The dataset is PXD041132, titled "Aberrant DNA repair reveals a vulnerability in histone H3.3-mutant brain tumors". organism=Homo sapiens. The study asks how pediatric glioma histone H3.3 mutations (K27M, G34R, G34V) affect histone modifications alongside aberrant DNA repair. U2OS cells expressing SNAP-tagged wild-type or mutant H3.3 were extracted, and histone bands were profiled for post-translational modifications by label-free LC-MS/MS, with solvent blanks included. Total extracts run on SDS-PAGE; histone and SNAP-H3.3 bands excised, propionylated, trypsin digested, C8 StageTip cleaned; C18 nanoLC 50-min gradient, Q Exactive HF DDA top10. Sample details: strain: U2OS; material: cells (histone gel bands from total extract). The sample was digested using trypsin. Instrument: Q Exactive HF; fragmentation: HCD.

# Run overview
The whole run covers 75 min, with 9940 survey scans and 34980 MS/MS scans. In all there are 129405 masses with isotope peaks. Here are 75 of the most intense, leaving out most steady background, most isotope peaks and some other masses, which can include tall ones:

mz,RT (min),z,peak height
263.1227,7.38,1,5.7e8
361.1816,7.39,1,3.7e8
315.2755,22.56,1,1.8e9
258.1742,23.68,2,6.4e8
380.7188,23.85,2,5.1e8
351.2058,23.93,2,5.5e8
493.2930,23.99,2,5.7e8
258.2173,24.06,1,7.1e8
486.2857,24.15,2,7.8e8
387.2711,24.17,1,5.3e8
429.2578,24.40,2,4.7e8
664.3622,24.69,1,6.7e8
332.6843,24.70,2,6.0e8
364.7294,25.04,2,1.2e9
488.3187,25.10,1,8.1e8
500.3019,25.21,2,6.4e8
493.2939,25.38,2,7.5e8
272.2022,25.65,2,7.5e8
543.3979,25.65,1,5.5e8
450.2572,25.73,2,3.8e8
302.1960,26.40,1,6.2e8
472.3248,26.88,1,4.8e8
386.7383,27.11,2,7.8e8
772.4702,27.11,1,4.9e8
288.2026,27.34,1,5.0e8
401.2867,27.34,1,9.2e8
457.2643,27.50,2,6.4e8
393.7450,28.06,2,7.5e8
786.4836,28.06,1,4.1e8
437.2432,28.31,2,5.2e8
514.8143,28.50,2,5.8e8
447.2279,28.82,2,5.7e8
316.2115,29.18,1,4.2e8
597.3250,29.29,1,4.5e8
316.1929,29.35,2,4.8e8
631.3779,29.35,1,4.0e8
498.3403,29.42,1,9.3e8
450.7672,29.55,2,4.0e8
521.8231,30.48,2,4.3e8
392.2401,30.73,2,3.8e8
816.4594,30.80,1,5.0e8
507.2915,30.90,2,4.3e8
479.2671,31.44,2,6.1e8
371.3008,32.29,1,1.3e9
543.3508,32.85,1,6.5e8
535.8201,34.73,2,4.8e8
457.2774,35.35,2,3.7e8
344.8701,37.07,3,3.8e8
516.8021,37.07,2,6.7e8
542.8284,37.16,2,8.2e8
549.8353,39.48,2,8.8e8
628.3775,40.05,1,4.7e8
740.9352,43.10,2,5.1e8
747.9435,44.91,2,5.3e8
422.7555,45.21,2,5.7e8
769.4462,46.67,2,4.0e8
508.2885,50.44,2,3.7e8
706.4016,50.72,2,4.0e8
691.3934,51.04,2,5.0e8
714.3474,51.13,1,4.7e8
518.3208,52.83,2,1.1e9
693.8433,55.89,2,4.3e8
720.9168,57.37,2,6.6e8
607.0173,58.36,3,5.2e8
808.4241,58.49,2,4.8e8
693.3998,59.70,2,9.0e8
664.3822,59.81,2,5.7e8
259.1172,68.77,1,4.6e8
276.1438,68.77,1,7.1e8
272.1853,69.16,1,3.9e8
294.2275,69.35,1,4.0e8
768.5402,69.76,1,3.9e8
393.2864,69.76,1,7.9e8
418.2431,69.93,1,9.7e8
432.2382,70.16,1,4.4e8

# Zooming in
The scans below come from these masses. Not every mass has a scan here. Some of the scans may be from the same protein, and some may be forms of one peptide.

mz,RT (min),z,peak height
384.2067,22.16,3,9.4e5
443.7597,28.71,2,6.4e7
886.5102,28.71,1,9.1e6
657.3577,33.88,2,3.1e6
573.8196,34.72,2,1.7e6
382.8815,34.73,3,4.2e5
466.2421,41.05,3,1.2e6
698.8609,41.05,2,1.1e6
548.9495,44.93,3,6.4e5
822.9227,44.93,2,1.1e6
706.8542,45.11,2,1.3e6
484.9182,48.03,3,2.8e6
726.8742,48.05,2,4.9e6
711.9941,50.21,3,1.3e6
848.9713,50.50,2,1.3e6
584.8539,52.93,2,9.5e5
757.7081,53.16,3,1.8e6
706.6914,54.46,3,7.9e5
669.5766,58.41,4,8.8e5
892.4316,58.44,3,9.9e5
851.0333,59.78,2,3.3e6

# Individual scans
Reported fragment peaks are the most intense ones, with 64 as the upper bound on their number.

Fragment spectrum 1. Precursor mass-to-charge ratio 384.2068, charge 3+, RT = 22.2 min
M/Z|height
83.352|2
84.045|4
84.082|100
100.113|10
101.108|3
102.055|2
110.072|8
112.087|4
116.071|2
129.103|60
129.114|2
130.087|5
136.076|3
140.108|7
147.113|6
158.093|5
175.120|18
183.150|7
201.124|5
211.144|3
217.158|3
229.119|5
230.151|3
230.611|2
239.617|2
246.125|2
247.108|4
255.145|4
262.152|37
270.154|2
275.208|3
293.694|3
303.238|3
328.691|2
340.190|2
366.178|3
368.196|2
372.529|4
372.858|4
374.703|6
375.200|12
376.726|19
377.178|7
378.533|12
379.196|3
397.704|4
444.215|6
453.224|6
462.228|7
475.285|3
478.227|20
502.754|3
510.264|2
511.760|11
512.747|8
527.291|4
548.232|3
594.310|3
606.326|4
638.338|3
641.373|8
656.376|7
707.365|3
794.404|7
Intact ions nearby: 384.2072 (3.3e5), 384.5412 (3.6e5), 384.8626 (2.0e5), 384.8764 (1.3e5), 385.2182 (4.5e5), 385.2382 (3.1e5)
Sequence: KVESTKTDSR
How sure: 99%
Protein: Peptidyl-prolyl cis-trans isomerase B (PPIB, P23284)
Fragment assignments:
84.045: imm. E-18
84.082: imm. K-17
101.108: a1
102.055: imm. E
112.087: imm. R-17
129.114: imm. R
158.093: y1-17
175.120: y1
211.144: b2-17
230.611: y4-18^2+
239.617: y4^2+
262.152: y2
340.190: b3-17
377.178: y3
378.533: prec-17^3+
397.704: y7^2+
453.224: y8-18^2+
462.228: y8^2+
478.227: y4
502.754: y9-18^2+
511.760: y9^2+
606.326: y5
707.365: y6
794.404: y7

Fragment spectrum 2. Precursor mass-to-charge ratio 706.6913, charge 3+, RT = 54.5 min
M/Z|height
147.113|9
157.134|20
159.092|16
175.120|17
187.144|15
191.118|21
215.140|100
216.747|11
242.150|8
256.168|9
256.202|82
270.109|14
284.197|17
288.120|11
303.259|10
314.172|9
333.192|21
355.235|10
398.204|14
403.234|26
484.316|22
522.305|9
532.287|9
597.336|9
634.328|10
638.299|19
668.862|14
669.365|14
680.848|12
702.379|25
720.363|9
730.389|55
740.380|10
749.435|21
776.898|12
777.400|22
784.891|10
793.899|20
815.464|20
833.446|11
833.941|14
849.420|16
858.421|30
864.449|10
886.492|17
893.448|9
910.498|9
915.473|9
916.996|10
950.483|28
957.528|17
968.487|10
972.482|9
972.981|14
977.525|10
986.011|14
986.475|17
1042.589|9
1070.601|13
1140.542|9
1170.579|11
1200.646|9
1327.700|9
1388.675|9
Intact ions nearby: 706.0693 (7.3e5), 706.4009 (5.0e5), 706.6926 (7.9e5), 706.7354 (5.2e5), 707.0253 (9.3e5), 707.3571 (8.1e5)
Sequence: FAK[Propionyl]EFMDRHGIPTAQWK
How sure: 90%
Protein: Trifunctional purine biosynthetic protein adenosine-3 (GART, P22102)
Fragment assignments:
147.113: y1
159.092: imm. W
191.118: a2
333.192: y2
398.204: internal PTAQ
403.234: b3
532.287: b4
597.336: y10^2+
638.299: b10^2+
720.363: y12^2+
730.389: y6
784.891: b13-18^2+
793.899: b13^2+
849.420: y14-18^2+
858.421: y14^2+
893.448: b15^2+
950.483: y15^2+
986.011: y16^2+
986.475: b16^2+
1388.675: b11

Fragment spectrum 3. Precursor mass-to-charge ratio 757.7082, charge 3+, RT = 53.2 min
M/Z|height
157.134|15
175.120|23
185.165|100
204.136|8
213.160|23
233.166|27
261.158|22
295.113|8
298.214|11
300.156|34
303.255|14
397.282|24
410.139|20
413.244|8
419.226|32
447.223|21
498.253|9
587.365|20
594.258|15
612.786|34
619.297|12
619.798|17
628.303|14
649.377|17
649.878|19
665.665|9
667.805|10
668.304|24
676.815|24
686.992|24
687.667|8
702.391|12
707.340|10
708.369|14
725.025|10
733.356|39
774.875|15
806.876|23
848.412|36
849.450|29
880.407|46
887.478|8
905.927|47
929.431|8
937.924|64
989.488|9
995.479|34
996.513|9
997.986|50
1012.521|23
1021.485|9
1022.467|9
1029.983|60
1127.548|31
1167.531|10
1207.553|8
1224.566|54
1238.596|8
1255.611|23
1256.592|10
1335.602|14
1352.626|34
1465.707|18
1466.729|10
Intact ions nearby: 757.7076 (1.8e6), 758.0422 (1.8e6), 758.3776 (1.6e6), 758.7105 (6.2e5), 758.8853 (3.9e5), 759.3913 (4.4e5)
Sequence: VIK[Propionyl]DFM[Oxidation]IQGGDFTRGDGTGGK
How sure: 90%
Protein: Peptidyl-prolyl cis-trans isomerase B (PPIB, P23284)
Fragment assignments:
185.165: a2
204.136: y2
213.160: b2
261.158: y3
295.113: internal FM[Oxidation]
298.214: internal IK[Propionyl]
300.156: internal K[Propionyl]D
397.282: b3
410.139: internal DFM[Oxidation]
413.244: internal IK[Propionyl]D
419.226: y5
447.223: internal K[Propionyl]DF
498.253: y10^2+
594.258: internal K[Propionyl]DFM[Oxidation]
612.786: y13^2+
667.805: y14-18^2+
668.304: y14-17^2+
676.815: y14^2+
686.992: y19^3+
733.356: y15^2+
774.875: y16-64^2+
806.876: y16^2+
848.412: y17-64^2+
880.407: y17^2+
905.927: y18-64^2+
937.924: y18^2+
997.986: y19-64^2+
1029.983: y19^2+
1167.531: y12
1224.566: y13
1335.602: y14-17
1352.626: y14
1465.707: y15

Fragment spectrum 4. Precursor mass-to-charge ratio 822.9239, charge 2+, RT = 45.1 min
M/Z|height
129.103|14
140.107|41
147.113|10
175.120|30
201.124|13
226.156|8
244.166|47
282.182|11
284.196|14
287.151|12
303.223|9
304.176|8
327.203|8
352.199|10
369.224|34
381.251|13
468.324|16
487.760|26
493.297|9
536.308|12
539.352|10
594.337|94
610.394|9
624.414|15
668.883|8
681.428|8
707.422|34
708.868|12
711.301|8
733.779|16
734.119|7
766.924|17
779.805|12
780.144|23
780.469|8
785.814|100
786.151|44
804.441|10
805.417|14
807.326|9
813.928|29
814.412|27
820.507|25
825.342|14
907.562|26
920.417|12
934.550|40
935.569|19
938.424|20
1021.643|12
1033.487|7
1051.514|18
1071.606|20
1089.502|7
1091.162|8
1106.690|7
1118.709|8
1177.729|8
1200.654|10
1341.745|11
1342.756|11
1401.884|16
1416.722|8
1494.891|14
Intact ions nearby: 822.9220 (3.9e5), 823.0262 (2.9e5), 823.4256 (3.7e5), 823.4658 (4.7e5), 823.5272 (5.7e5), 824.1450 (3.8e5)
Sequence: EVSEEHNLLPQPPR
How sure: 99%
Protein: DNA polymerase delta subunit 2 (POLD2, P49005)
Fragment assignments:
175.120: y1
201.124: a2
352.199: y3-17
369.224: y3
536.308: y9^2+
594.337: y5
707.422: y6
708.868: y12^2+
711.301: b6
807.326: b7-18
814.412: prec-17^2+
820.507: y7
825.342: b7
920.417: b8-18
934.550: y8
938.424: b8
1051.514: b9
1071.606: y9
1200.654: y10
1416.722: y12

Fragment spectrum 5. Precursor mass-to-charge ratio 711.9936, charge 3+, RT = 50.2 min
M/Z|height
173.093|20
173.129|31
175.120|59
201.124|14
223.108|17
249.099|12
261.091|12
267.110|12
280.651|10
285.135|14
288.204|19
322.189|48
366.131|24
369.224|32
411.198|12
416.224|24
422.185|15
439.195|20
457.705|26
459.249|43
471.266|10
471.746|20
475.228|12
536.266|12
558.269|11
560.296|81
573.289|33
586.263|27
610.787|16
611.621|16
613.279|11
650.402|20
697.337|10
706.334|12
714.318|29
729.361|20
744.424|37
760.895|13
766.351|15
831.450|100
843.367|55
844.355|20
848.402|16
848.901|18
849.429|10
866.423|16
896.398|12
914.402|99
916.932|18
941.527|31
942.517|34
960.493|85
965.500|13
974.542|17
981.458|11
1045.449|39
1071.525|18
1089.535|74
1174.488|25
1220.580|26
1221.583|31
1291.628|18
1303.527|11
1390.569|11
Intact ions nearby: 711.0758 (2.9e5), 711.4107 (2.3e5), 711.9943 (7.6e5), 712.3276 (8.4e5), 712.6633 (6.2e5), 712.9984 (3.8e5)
Sequence: TAEHFQEAMEESK[Propionyl]THFR
How sure: 90%
Protein: 45 kDa calcium-binding protein (SDF4, Q9BRK5)
Fragment assignments:
173.093: b2
175.120: y1
249.099: internal EH-18
261.091: internal ME
267.110: internal EH
280.651: y4^2+
285.135: internal HF
322.189: y2
411.198: a4
416.224: y6^2+
422.185: b7^2+
439.195: b4
457.705: b8^2+
459.249: y3
471.746: y7-18^2+
536.266: y8-18^2+
558.269: a5
560.296: y4
586.263: b5
610.787: y9^2+
611.621: y14^3+
714.318: b6
744.424: y5
766.351: y12-17^2+
831.450: y6
843.367: b7
848.402: y13^2+
848.901: y13^2+ M+1
896.398: b8-18
914.402: b8
916.932: y14^2+
960.493: y7
981.458: y15^2+
1045.449: b9
1071.525: y8-18
1089.535: y8
1174.488: b10
1220.580: y9
1221.583: y9 M+1
1291.628: y10
1303.527: b11
1390.569: b12

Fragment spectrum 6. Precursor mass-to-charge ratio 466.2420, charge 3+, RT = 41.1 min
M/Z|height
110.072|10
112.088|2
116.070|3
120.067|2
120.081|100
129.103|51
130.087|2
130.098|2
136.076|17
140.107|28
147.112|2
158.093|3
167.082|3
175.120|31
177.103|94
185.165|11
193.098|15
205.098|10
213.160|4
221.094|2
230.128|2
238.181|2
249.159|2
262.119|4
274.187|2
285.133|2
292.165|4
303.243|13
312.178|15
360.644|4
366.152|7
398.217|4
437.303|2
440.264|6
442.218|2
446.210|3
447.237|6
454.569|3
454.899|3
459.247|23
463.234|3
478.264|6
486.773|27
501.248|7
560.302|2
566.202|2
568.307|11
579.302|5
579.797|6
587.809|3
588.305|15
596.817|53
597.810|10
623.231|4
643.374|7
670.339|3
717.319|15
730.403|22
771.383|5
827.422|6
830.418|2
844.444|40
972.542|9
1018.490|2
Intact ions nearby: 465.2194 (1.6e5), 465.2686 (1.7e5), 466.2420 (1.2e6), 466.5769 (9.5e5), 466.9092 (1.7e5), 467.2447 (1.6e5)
Sequence: GFGYKNSK[Propionyl]FHR
How sure: 90%
Protein: Peptidyl-prolyl cis-trans isomerase B (PPIB, P23284)
Fragment assignments:
110.072: imm. H
112.088: imm. R-17
120.081: imm. F
136.076: imm. Y
158.093: y1-17
175.120: y1
177.103: a2
193.098: internal GY-28
205.098: b2
221.094: internal GY
230.128: y3^2+
262.119: b3
292.165: internal YK
312.178: y2
398.217: y9^3+
442.218: y3-17
447.237: y10^3+
459.247: y3
463.234: internal GYKN
478.264: y7-17^2+
486.773: y7^2+
568.307: y8^2+
587.809: y9-18^2+
588.305: y9-17^2+
596.817: y9^2+
643.374: y4
730.403: y5
827.422: y6-17
844.444: y6
972.542: y7

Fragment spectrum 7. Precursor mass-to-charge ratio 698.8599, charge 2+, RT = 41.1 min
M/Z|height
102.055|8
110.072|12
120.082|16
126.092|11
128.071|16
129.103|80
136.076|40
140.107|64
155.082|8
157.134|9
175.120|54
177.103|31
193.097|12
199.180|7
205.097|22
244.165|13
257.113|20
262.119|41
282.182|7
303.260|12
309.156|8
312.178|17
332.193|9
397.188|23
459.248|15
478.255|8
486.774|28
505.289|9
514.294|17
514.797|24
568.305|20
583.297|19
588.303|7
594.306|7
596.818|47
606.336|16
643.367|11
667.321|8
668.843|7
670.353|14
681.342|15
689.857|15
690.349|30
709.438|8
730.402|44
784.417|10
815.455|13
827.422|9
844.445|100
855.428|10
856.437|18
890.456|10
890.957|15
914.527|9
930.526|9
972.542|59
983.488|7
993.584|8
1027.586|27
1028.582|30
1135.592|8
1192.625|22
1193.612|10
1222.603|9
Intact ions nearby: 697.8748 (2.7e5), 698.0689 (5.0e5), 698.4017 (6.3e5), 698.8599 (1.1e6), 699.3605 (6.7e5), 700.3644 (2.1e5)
The same neutral mass as scan 6, at another charge and at about the same time. The peaks in common include that scan's y3, y4, y5, y6, y7, y7^2+, y8^2+ and y9^2+.
Sequence: GFGYKNSK[Propionyl]FHR
How sure: 90%
Protein: Peptidyl-prolyl cis-trans isomerase B (PPIB, P23284)
Fragment assignments:
110.072: imm. H
120.082: imm. F
136.076: imm. Y
175.120: y1
177.103: a2
205.097: b2
262.119: b3
312.178: y2
459.248: y3
478.255: y7-17^2+
486.774: y7^2+
568.305: y8^2+
588.303: y9-17^2+
596.818: y9^2+
643.367: y4
667.321: b6
670.353: y10^2+
689.857: prec-18^2+
690.349: prec-17^2+
730.402: y5
827.422: y6-17
844.445: y6
972.542: y7
1192.625: y9
1222.603: b10

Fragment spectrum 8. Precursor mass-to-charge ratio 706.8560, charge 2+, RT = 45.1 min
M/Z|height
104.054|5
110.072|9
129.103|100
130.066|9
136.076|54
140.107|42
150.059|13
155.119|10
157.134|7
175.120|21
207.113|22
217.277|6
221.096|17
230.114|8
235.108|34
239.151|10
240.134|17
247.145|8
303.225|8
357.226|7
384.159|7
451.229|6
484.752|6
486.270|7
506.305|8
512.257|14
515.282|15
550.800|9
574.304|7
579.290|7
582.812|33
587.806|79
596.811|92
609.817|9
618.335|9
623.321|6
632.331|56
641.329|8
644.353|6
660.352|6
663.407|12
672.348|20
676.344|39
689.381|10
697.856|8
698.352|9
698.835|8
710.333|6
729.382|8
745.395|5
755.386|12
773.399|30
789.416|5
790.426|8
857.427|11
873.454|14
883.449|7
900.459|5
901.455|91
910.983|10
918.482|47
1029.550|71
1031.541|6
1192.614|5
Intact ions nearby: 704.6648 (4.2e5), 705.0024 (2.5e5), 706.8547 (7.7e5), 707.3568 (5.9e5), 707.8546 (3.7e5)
Sequence: ISREWTQKYAM
How sure: 99%
Protein: Ubiquitin-conjugating enzyme E2 D3 (UBE2D3, P61077)
Fragment assignments:
104.054: imm. M
136.076: imm. Y
150.059: y1
207.113: internal YA-28
221.096: y2
230.114: internal TQ
235.108: internal YA
357.226: b3
384.159: y3
451.229: b7^2+
486.270: b4
512.257: y4
515.282: b8^2+
587.806: b9-18^2+
596.811: b9^2+
623.321: b10-18^2+
632.331: b10^2+
644.353: a5
672.348: b5
697.856: prec-18^2+
698.352: prec-18^2+ M+1
755.386: b6-18
773.399: b6
883.449: b7-18
901.455: b7
1029.550: b8
1192.614: b9

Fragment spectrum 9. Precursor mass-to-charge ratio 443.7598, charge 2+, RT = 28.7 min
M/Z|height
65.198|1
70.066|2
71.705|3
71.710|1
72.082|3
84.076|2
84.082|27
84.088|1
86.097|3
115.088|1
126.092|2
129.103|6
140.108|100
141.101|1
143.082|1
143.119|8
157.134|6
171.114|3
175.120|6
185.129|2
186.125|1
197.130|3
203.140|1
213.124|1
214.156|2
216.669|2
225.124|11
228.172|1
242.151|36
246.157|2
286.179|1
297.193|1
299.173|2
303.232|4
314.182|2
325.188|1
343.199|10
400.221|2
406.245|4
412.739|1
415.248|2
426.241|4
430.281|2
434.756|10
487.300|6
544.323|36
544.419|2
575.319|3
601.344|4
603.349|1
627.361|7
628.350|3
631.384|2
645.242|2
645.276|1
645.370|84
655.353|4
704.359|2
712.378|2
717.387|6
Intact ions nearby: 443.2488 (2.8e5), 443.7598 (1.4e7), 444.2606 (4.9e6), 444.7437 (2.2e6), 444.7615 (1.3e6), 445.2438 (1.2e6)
Sequence: GK[Propionyl]TGGK[Propionyl]AR
How sure: 90%
Protein: Histone H2AX (H2AX, P16104)
Fragment assignments:
175.120: y1
214.156: a2
225.124: b2-17
242.151: b2
246.157: y2
286.179: internal K[Propionyl]T
299.173: internal GGK[Propionyl]
314.182: y6-18^2+
325.188: b3-18
343.199: b3
400.221: b4
406.245: y7-18^2+
415.248: y7^2+
430.281: y3
434.756: prec-18^2+
487.300: y4
544.323: y5
627.361: y6-18
628.350: y6-17
645.370: y6

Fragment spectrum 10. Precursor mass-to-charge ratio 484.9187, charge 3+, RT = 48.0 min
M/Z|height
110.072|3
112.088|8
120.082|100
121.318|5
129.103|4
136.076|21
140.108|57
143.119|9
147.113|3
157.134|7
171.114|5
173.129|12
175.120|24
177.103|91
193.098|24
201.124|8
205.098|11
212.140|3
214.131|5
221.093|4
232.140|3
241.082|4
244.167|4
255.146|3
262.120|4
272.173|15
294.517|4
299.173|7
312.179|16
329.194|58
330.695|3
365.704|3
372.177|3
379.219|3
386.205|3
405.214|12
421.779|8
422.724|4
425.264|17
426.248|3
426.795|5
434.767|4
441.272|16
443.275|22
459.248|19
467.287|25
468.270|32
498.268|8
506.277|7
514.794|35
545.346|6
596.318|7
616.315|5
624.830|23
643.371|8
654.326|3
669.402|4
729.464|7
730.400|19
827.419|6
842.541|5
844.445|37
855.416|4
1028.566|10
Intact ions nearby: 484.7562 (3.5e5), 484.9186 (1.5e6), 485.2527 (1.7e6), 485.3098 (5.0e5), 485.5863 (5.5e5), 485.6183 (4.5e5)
Against scan 7, this peptide measures about 56.03 Da heavier. Shared peaks include scan 7's b2, b3, y1, y2, y3, y4, y5 and y6. Shifted by that mass, divided by the ion's charge: scan 7's y7 to 1028.566, y8^2+ to 596.318, y9^2+ to 624.830.
Sequence: GFGYK[Propionyl]NSK[Propionyl]FHR
How sure: 90%
Protein: Peptidyl-prolyl cis-trans isomerase B (PPIB, P23284)
Fragment assignments:
110.072: imm. H
112.088: imm. R-17
120.082: imm. F
136.076: imm. Y
175.120: y1
177.103: a2
193.098: internal GY-28
205.098: b2
221.093: internal GY
262.120: b3
299.173: internal K[Propionyl]N
312.179: y2
365.704: y5^2+
386.205: internal K[Propionyl]NS
405.214: internal GYK[Propionyl]
422.724: y6^2+
459.248: y3
506.277: y7-17^2+
596.318: y8^2+
616.315: y9-17^2+
624.830: y9^2+
643.371: y4
730.400: y5
827.419: y6-17
844.445: y6
1028.566: y7

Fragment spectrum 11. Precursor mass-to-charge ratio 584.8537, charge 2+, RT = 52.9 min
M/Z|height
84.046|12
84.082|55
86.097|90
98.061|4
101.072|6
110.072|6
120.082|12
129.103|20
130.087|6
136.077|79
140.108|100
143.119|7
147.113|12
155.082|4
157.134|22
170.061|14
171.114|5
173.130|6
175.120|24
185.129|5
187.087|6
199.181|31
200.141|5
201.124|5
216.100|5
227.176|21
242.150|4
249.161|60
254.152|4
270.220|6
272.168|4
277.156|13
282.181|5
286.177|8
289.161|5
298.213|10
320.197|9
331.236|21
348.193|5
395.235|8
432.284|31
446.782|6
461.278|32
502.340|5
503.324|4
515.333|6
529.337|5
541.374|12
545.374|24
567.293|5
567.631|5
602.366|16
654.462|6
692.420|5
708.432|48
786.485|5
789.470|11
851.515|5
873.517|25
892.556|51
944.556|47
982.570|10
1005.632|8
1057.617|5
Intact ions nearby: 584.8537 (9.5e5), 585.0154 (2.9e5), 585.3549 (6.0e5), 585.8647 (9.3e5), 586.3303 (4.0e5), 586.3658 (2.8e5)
Sequence: YLK[Propionyl]YLTK[Propionyl]K
How sure: 90%
Protein: Large ribosomal subunit protein eL22 (RPL22, P35268) (or a close relative)
Fragment assignments:
84.082: imm. K-17
86.097: imm. L/I
129.103: y1-18
130.087: y1-17
136.077: imm. Y
147.113: y1
249.161: a2
270.220: internal LK[Propionyl]-28
277.156: b2
286.177: internal TK[Propionyl]
298.213: internal LK[Propionyl]
320.197: internal K[Propionyl]Y-28
331.236: y2
348.193: internal K[Propionyl]Y
432.284: y3
446.782: y6^2+
461.278: b3
503.324: y7^2+
545.374: y4
708.432: y5
892.556: y6
1005.632: y7

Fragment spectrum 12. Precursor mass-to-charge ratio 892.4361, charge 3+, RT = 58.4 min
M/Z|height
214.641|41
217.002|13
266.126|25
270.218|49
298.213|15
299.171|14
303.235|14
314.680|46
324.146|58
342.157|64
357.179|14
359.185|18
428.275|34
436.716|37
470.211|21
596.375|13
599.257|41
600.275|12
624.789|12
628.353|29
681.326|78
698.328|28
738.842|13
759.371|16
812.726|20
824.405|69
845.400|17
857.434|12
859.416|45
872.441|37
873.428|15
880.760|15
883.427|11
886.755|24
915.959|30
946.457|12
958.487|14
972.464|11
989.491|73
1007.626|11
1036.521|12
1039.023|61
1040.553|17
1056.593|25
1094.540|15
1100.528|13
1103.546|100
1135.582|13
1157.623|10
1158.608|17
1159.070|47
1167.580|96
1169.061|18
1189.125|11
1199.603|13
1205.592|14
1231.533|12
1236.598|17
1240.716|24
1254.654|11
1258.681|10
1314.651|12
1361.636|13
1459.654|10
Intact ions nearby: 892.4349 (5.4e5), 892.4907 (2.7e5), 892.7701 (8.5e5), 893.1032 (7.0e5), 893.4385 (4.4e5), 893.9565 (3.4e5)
Sequence: GFHQEVFLGK[Propionyl]DLGGFDEDAEPRR
How sure: 90%
Protein: 45 kDa calcium-binding protein (SDF4, Q9BRK5)
Fragment assignments:
214.641: y3^2+
266.126: internal HQ
314.680: y5^2+
324.146: b3-18
342.157: b3
357.179: internal QEV
428.275: y3
436.716: y7^2+
470.211: b4
599.257: b5
624.789: y11^2+
628.353: y5
681.326: y12^2+
698.328: b6
738.842: y13^2+
824.405: y21^3+
845.400: b7
859.416: y15^2+
873.428: y22^3+
886.755: prec-17^3+
915.959: y16^2+
958.487: b8
989.491: y17^2+
1039.023: y18^2+
1094.540: y19-18^2+
1103.546: y19^2+
1159.070: y20-17^2+
1167.580: y20^2+
1231.533: y11-17
1314.651: b11
1361.636: y12
1459.654: y13-17

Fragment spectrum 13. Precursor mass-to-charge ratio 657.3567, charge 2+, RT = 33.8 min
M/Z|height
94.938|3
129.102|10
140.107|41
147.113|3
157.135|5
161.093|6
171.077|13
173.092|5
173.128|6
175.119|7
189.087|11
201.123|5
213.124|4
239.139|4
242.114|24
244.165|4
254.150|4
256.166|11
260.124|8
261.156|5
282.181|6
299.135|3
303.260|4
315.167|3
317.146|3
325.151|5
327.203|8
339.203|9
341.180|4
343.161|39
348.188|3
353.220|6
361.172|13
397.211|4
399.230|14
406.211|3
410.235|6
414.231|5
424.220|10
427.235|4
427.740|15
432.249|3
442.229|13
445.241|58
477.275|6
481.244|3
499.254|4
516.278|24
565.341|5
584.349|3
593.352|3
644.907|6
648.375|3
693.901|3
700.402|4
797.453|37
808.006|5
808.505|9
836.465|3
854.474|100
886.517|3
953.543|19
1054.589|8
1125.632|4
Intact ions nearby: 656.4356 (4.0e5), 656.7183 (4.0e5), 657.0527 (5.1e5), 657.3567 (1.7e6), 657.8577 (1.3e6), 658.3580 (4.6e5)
Sequence: TSATVGPK[Propionyl]APSGGK
How sure: 90%
Protein: Histone H2AX (H2AX, P16104)
Fragment assignments:
129.102: y1-18
147.113: y1
161.093: a2
171.077: b2-18
173.092: internal AT
173.128: internal TV-28
189.087: b2
201.123: internal TV
242.114: b3-18
254.150: internal VGP
256.166: internal K[Propionyl]A
260.124: b3
261.156: y3
282.181: internal PK[Propionyl]
299.135: internal PSGG
339.203: internal GPK[Propionyl]
343.161: b4-18
348.188: y4
353.220: internal PK[Propionyl]A
361.172: b4
399.230: y8^2+
427.235: y5-18
427.740: y9^2+
442.229: b5-18
445.241: y5
477.275: y10^2+
499.254: b6-18
516.278: y6
700.402: y7
797.453: y8
836.465: y9-18
854.474: y9
953.543: y10
1054.589: y11
1125.632: y12

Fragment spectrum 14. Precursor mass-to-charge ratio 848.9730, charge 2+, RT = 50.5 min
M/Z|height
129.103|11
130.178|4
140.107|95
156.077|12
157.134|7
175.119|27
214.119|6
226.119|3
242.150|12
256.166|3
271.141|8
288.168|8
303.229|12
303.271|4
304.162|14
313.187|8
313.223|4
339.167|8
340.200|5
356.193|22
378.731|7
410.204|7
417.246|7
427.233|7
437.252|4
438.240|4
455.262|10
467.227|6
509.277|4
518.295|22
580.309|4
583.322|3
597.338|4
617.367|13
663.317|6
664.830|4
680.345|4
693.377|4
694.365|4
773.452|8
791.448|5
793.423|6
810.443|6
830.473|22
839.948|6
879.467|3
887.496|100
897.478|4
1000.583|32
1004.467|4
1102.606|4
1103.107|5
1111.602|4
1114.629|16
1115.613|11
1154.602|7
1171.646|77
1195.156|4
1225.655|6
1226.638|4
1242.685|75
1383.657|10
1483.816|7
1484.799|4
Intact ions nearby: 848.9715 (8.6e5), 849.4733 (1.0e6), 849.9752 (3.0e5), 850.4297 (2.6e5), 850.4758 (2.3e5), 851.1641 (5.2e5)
Sequence: VNGK[Propionyl]AGNLGGGVVTIER
How sure: 90%
Protein: Large ribosomal subunit protein eL22 (RPL22, P35268)
Fragment assignments:
175.119: y1
214.119: b2
242.150: internal GK[Propionyl]
256.166: internal K[Propionyl]A
271.141: b3
304.162: y2
313.187: internal GK[Propionyl]A
356.193: internal NGK[Propionyl]
417.246: y3
427.233: internal NGK[Propionyl]A
437.252: b4-18
438.240: b4-17
455.262: b4
509.277: b5-17
518.295: y4
583.322: b6
617.367: y5
773.452: y7
793.423: b8-17
810.443: b8
830.473: y8
887.496: y9
1000.583: y10
1114.629: y11
1171.646: y12
1225.655: y13-17
1242.685: y13
1483.816: y15

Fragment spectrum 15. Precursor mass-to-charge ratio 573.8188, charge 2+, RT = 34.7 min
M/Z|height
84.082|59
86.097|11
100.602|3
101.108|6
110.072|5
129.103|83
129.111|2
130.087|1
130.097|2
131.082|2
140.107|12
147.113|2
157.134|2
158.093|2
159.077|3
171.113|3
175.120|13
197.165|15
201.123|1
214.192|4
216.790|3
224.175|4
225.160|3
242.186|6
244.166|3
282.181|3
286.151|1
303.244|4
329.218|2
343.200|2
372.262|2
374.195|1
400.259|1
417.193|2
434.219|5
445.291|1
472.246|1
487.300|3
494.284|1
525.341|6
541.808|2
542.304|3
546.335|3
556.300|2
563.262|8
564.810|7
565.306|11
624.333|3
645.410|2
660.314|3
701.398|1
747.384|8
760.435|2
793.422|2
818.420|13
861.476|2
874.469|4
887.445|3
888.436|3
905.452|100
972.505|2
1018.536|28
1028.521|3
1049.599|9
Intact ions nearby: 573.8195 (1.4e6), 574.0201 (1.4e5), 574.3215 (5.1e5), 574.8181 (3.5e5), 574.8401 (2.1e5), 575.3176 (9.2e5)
Sequence: KISAK[Propionyl]EMQR
How sure: 90%
Protein: 45 kDa calcium-binding protein (SDF4, Q9BRK5)
Fragment assignments:
84.082: imm. K-17
86.097: imm. L/I
101.108: a1
131.082: internal SA-28
158.093: y1-17
159.077: internal SA
175.120: y1
201.123: internal IS
214.192: a2
224.175: b2-18
225.160: b2-17
242.186: b2
286.151: y2-17
329.218: b3
343.200: internal SAK[Propionyl]
372.262: a4
374.195: y5^2+
400.259: b4
417.193: y3-17
434.219: y3
563.262: y4
564.810: prec-18^2+
565.306: prec-17^2+
747.384: y5
818.420: y6
887.445: y7-18
905.452: y7
1018.536: y8

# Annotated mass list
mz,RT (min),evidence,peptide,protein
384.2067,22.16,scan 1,KVESTKTDSR,PPIB
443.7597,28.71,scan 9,GK[Propionyl]TGGK[Propionyl]AR,H2AX
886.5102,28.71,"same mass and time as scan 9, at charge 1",GK[Propionyl]TGGK[Propionyl]AR,H2AX
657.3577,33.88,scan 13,TSATVGPK[Propionyl]APSGGK,H2AX
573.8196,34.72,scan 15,KISAK[Propionyl]EMQR,SDF4
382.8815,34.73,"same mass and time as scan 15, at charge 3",KISAK[Propionyl]EMQR,SDF4
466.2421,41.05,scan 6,GFGYKNSK[Propionyl]FHR,PPIB
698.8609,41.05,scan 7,GFGYKNSK[Propionyl]FHR,PPIB
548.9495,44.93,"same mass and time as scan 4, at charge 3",EVSEEHNLLPQPPR,POLD2
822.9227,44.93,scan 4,EVSEEHNLLPQPPR,POLD2
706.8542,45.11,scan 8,ISREWTQKYAM,UBE2D3
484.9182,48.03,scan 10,GFGYK[Propionyl]NSK[Propionyl]FHR,PPIB
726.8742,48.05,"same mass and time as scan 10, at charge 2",GFGYK[Propionyl]NSK[Propionyl]FHR,PPIB
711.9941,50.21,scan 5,TAEHFQEAMEESK[Propionyl]THFR,SDF4
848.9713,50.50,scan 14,VNGK[Propionyl]AGNLGGGVVTIER,RPL22
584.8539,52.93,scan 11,YLK[Propionyl]YLTK[Propionyl]K,RPL22 (or a close relative)
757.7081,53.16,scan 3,VIK[Propionyl]DFM[Oxidation]IQGGDFTRGDGTGGK,PPIB
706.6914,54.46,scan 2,FAK[Propionyl]EFMDRHGIPTAQWK,GART
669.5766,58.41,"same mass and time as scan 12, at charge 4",GFHQEVFLGK[Propionyl]DLGGFDEDAEPRR,SDF4
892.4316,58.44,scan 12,GFHQEVFLGK[Propionyl]DLGGFDEDAEPRR,SDF4
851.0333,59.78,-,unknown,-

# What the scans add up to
- Scans 1, 3, 6, 7 and 10: 3 peptides of Peptidyl-prolyl cis-trans isomerase B (PPIB, P23284). These scans cover residues 85-116 and 181-190 of its 216 residues.
- Scans 5, 12 and 15: 3 peptides of 45 kDa calcium-binding protein (SDF4, Q9BRK5). These scans cover residues 76-98, 117-125 and 131-147 of its 362 residues.
- Scans 9 and 13: 2 peptides of Histone H2AX (H2AX, P16104). These scans cover residues 5-12 and 121-134 of its 143 residues.
- Scans 11 and 14: 2 peptides of Large ribosomal subunit protein eL22 (RPL22, P35268). These scans cover residues 49-65 and 82-89 of its 128 residues. 1 of the peptides could also come from a close relative.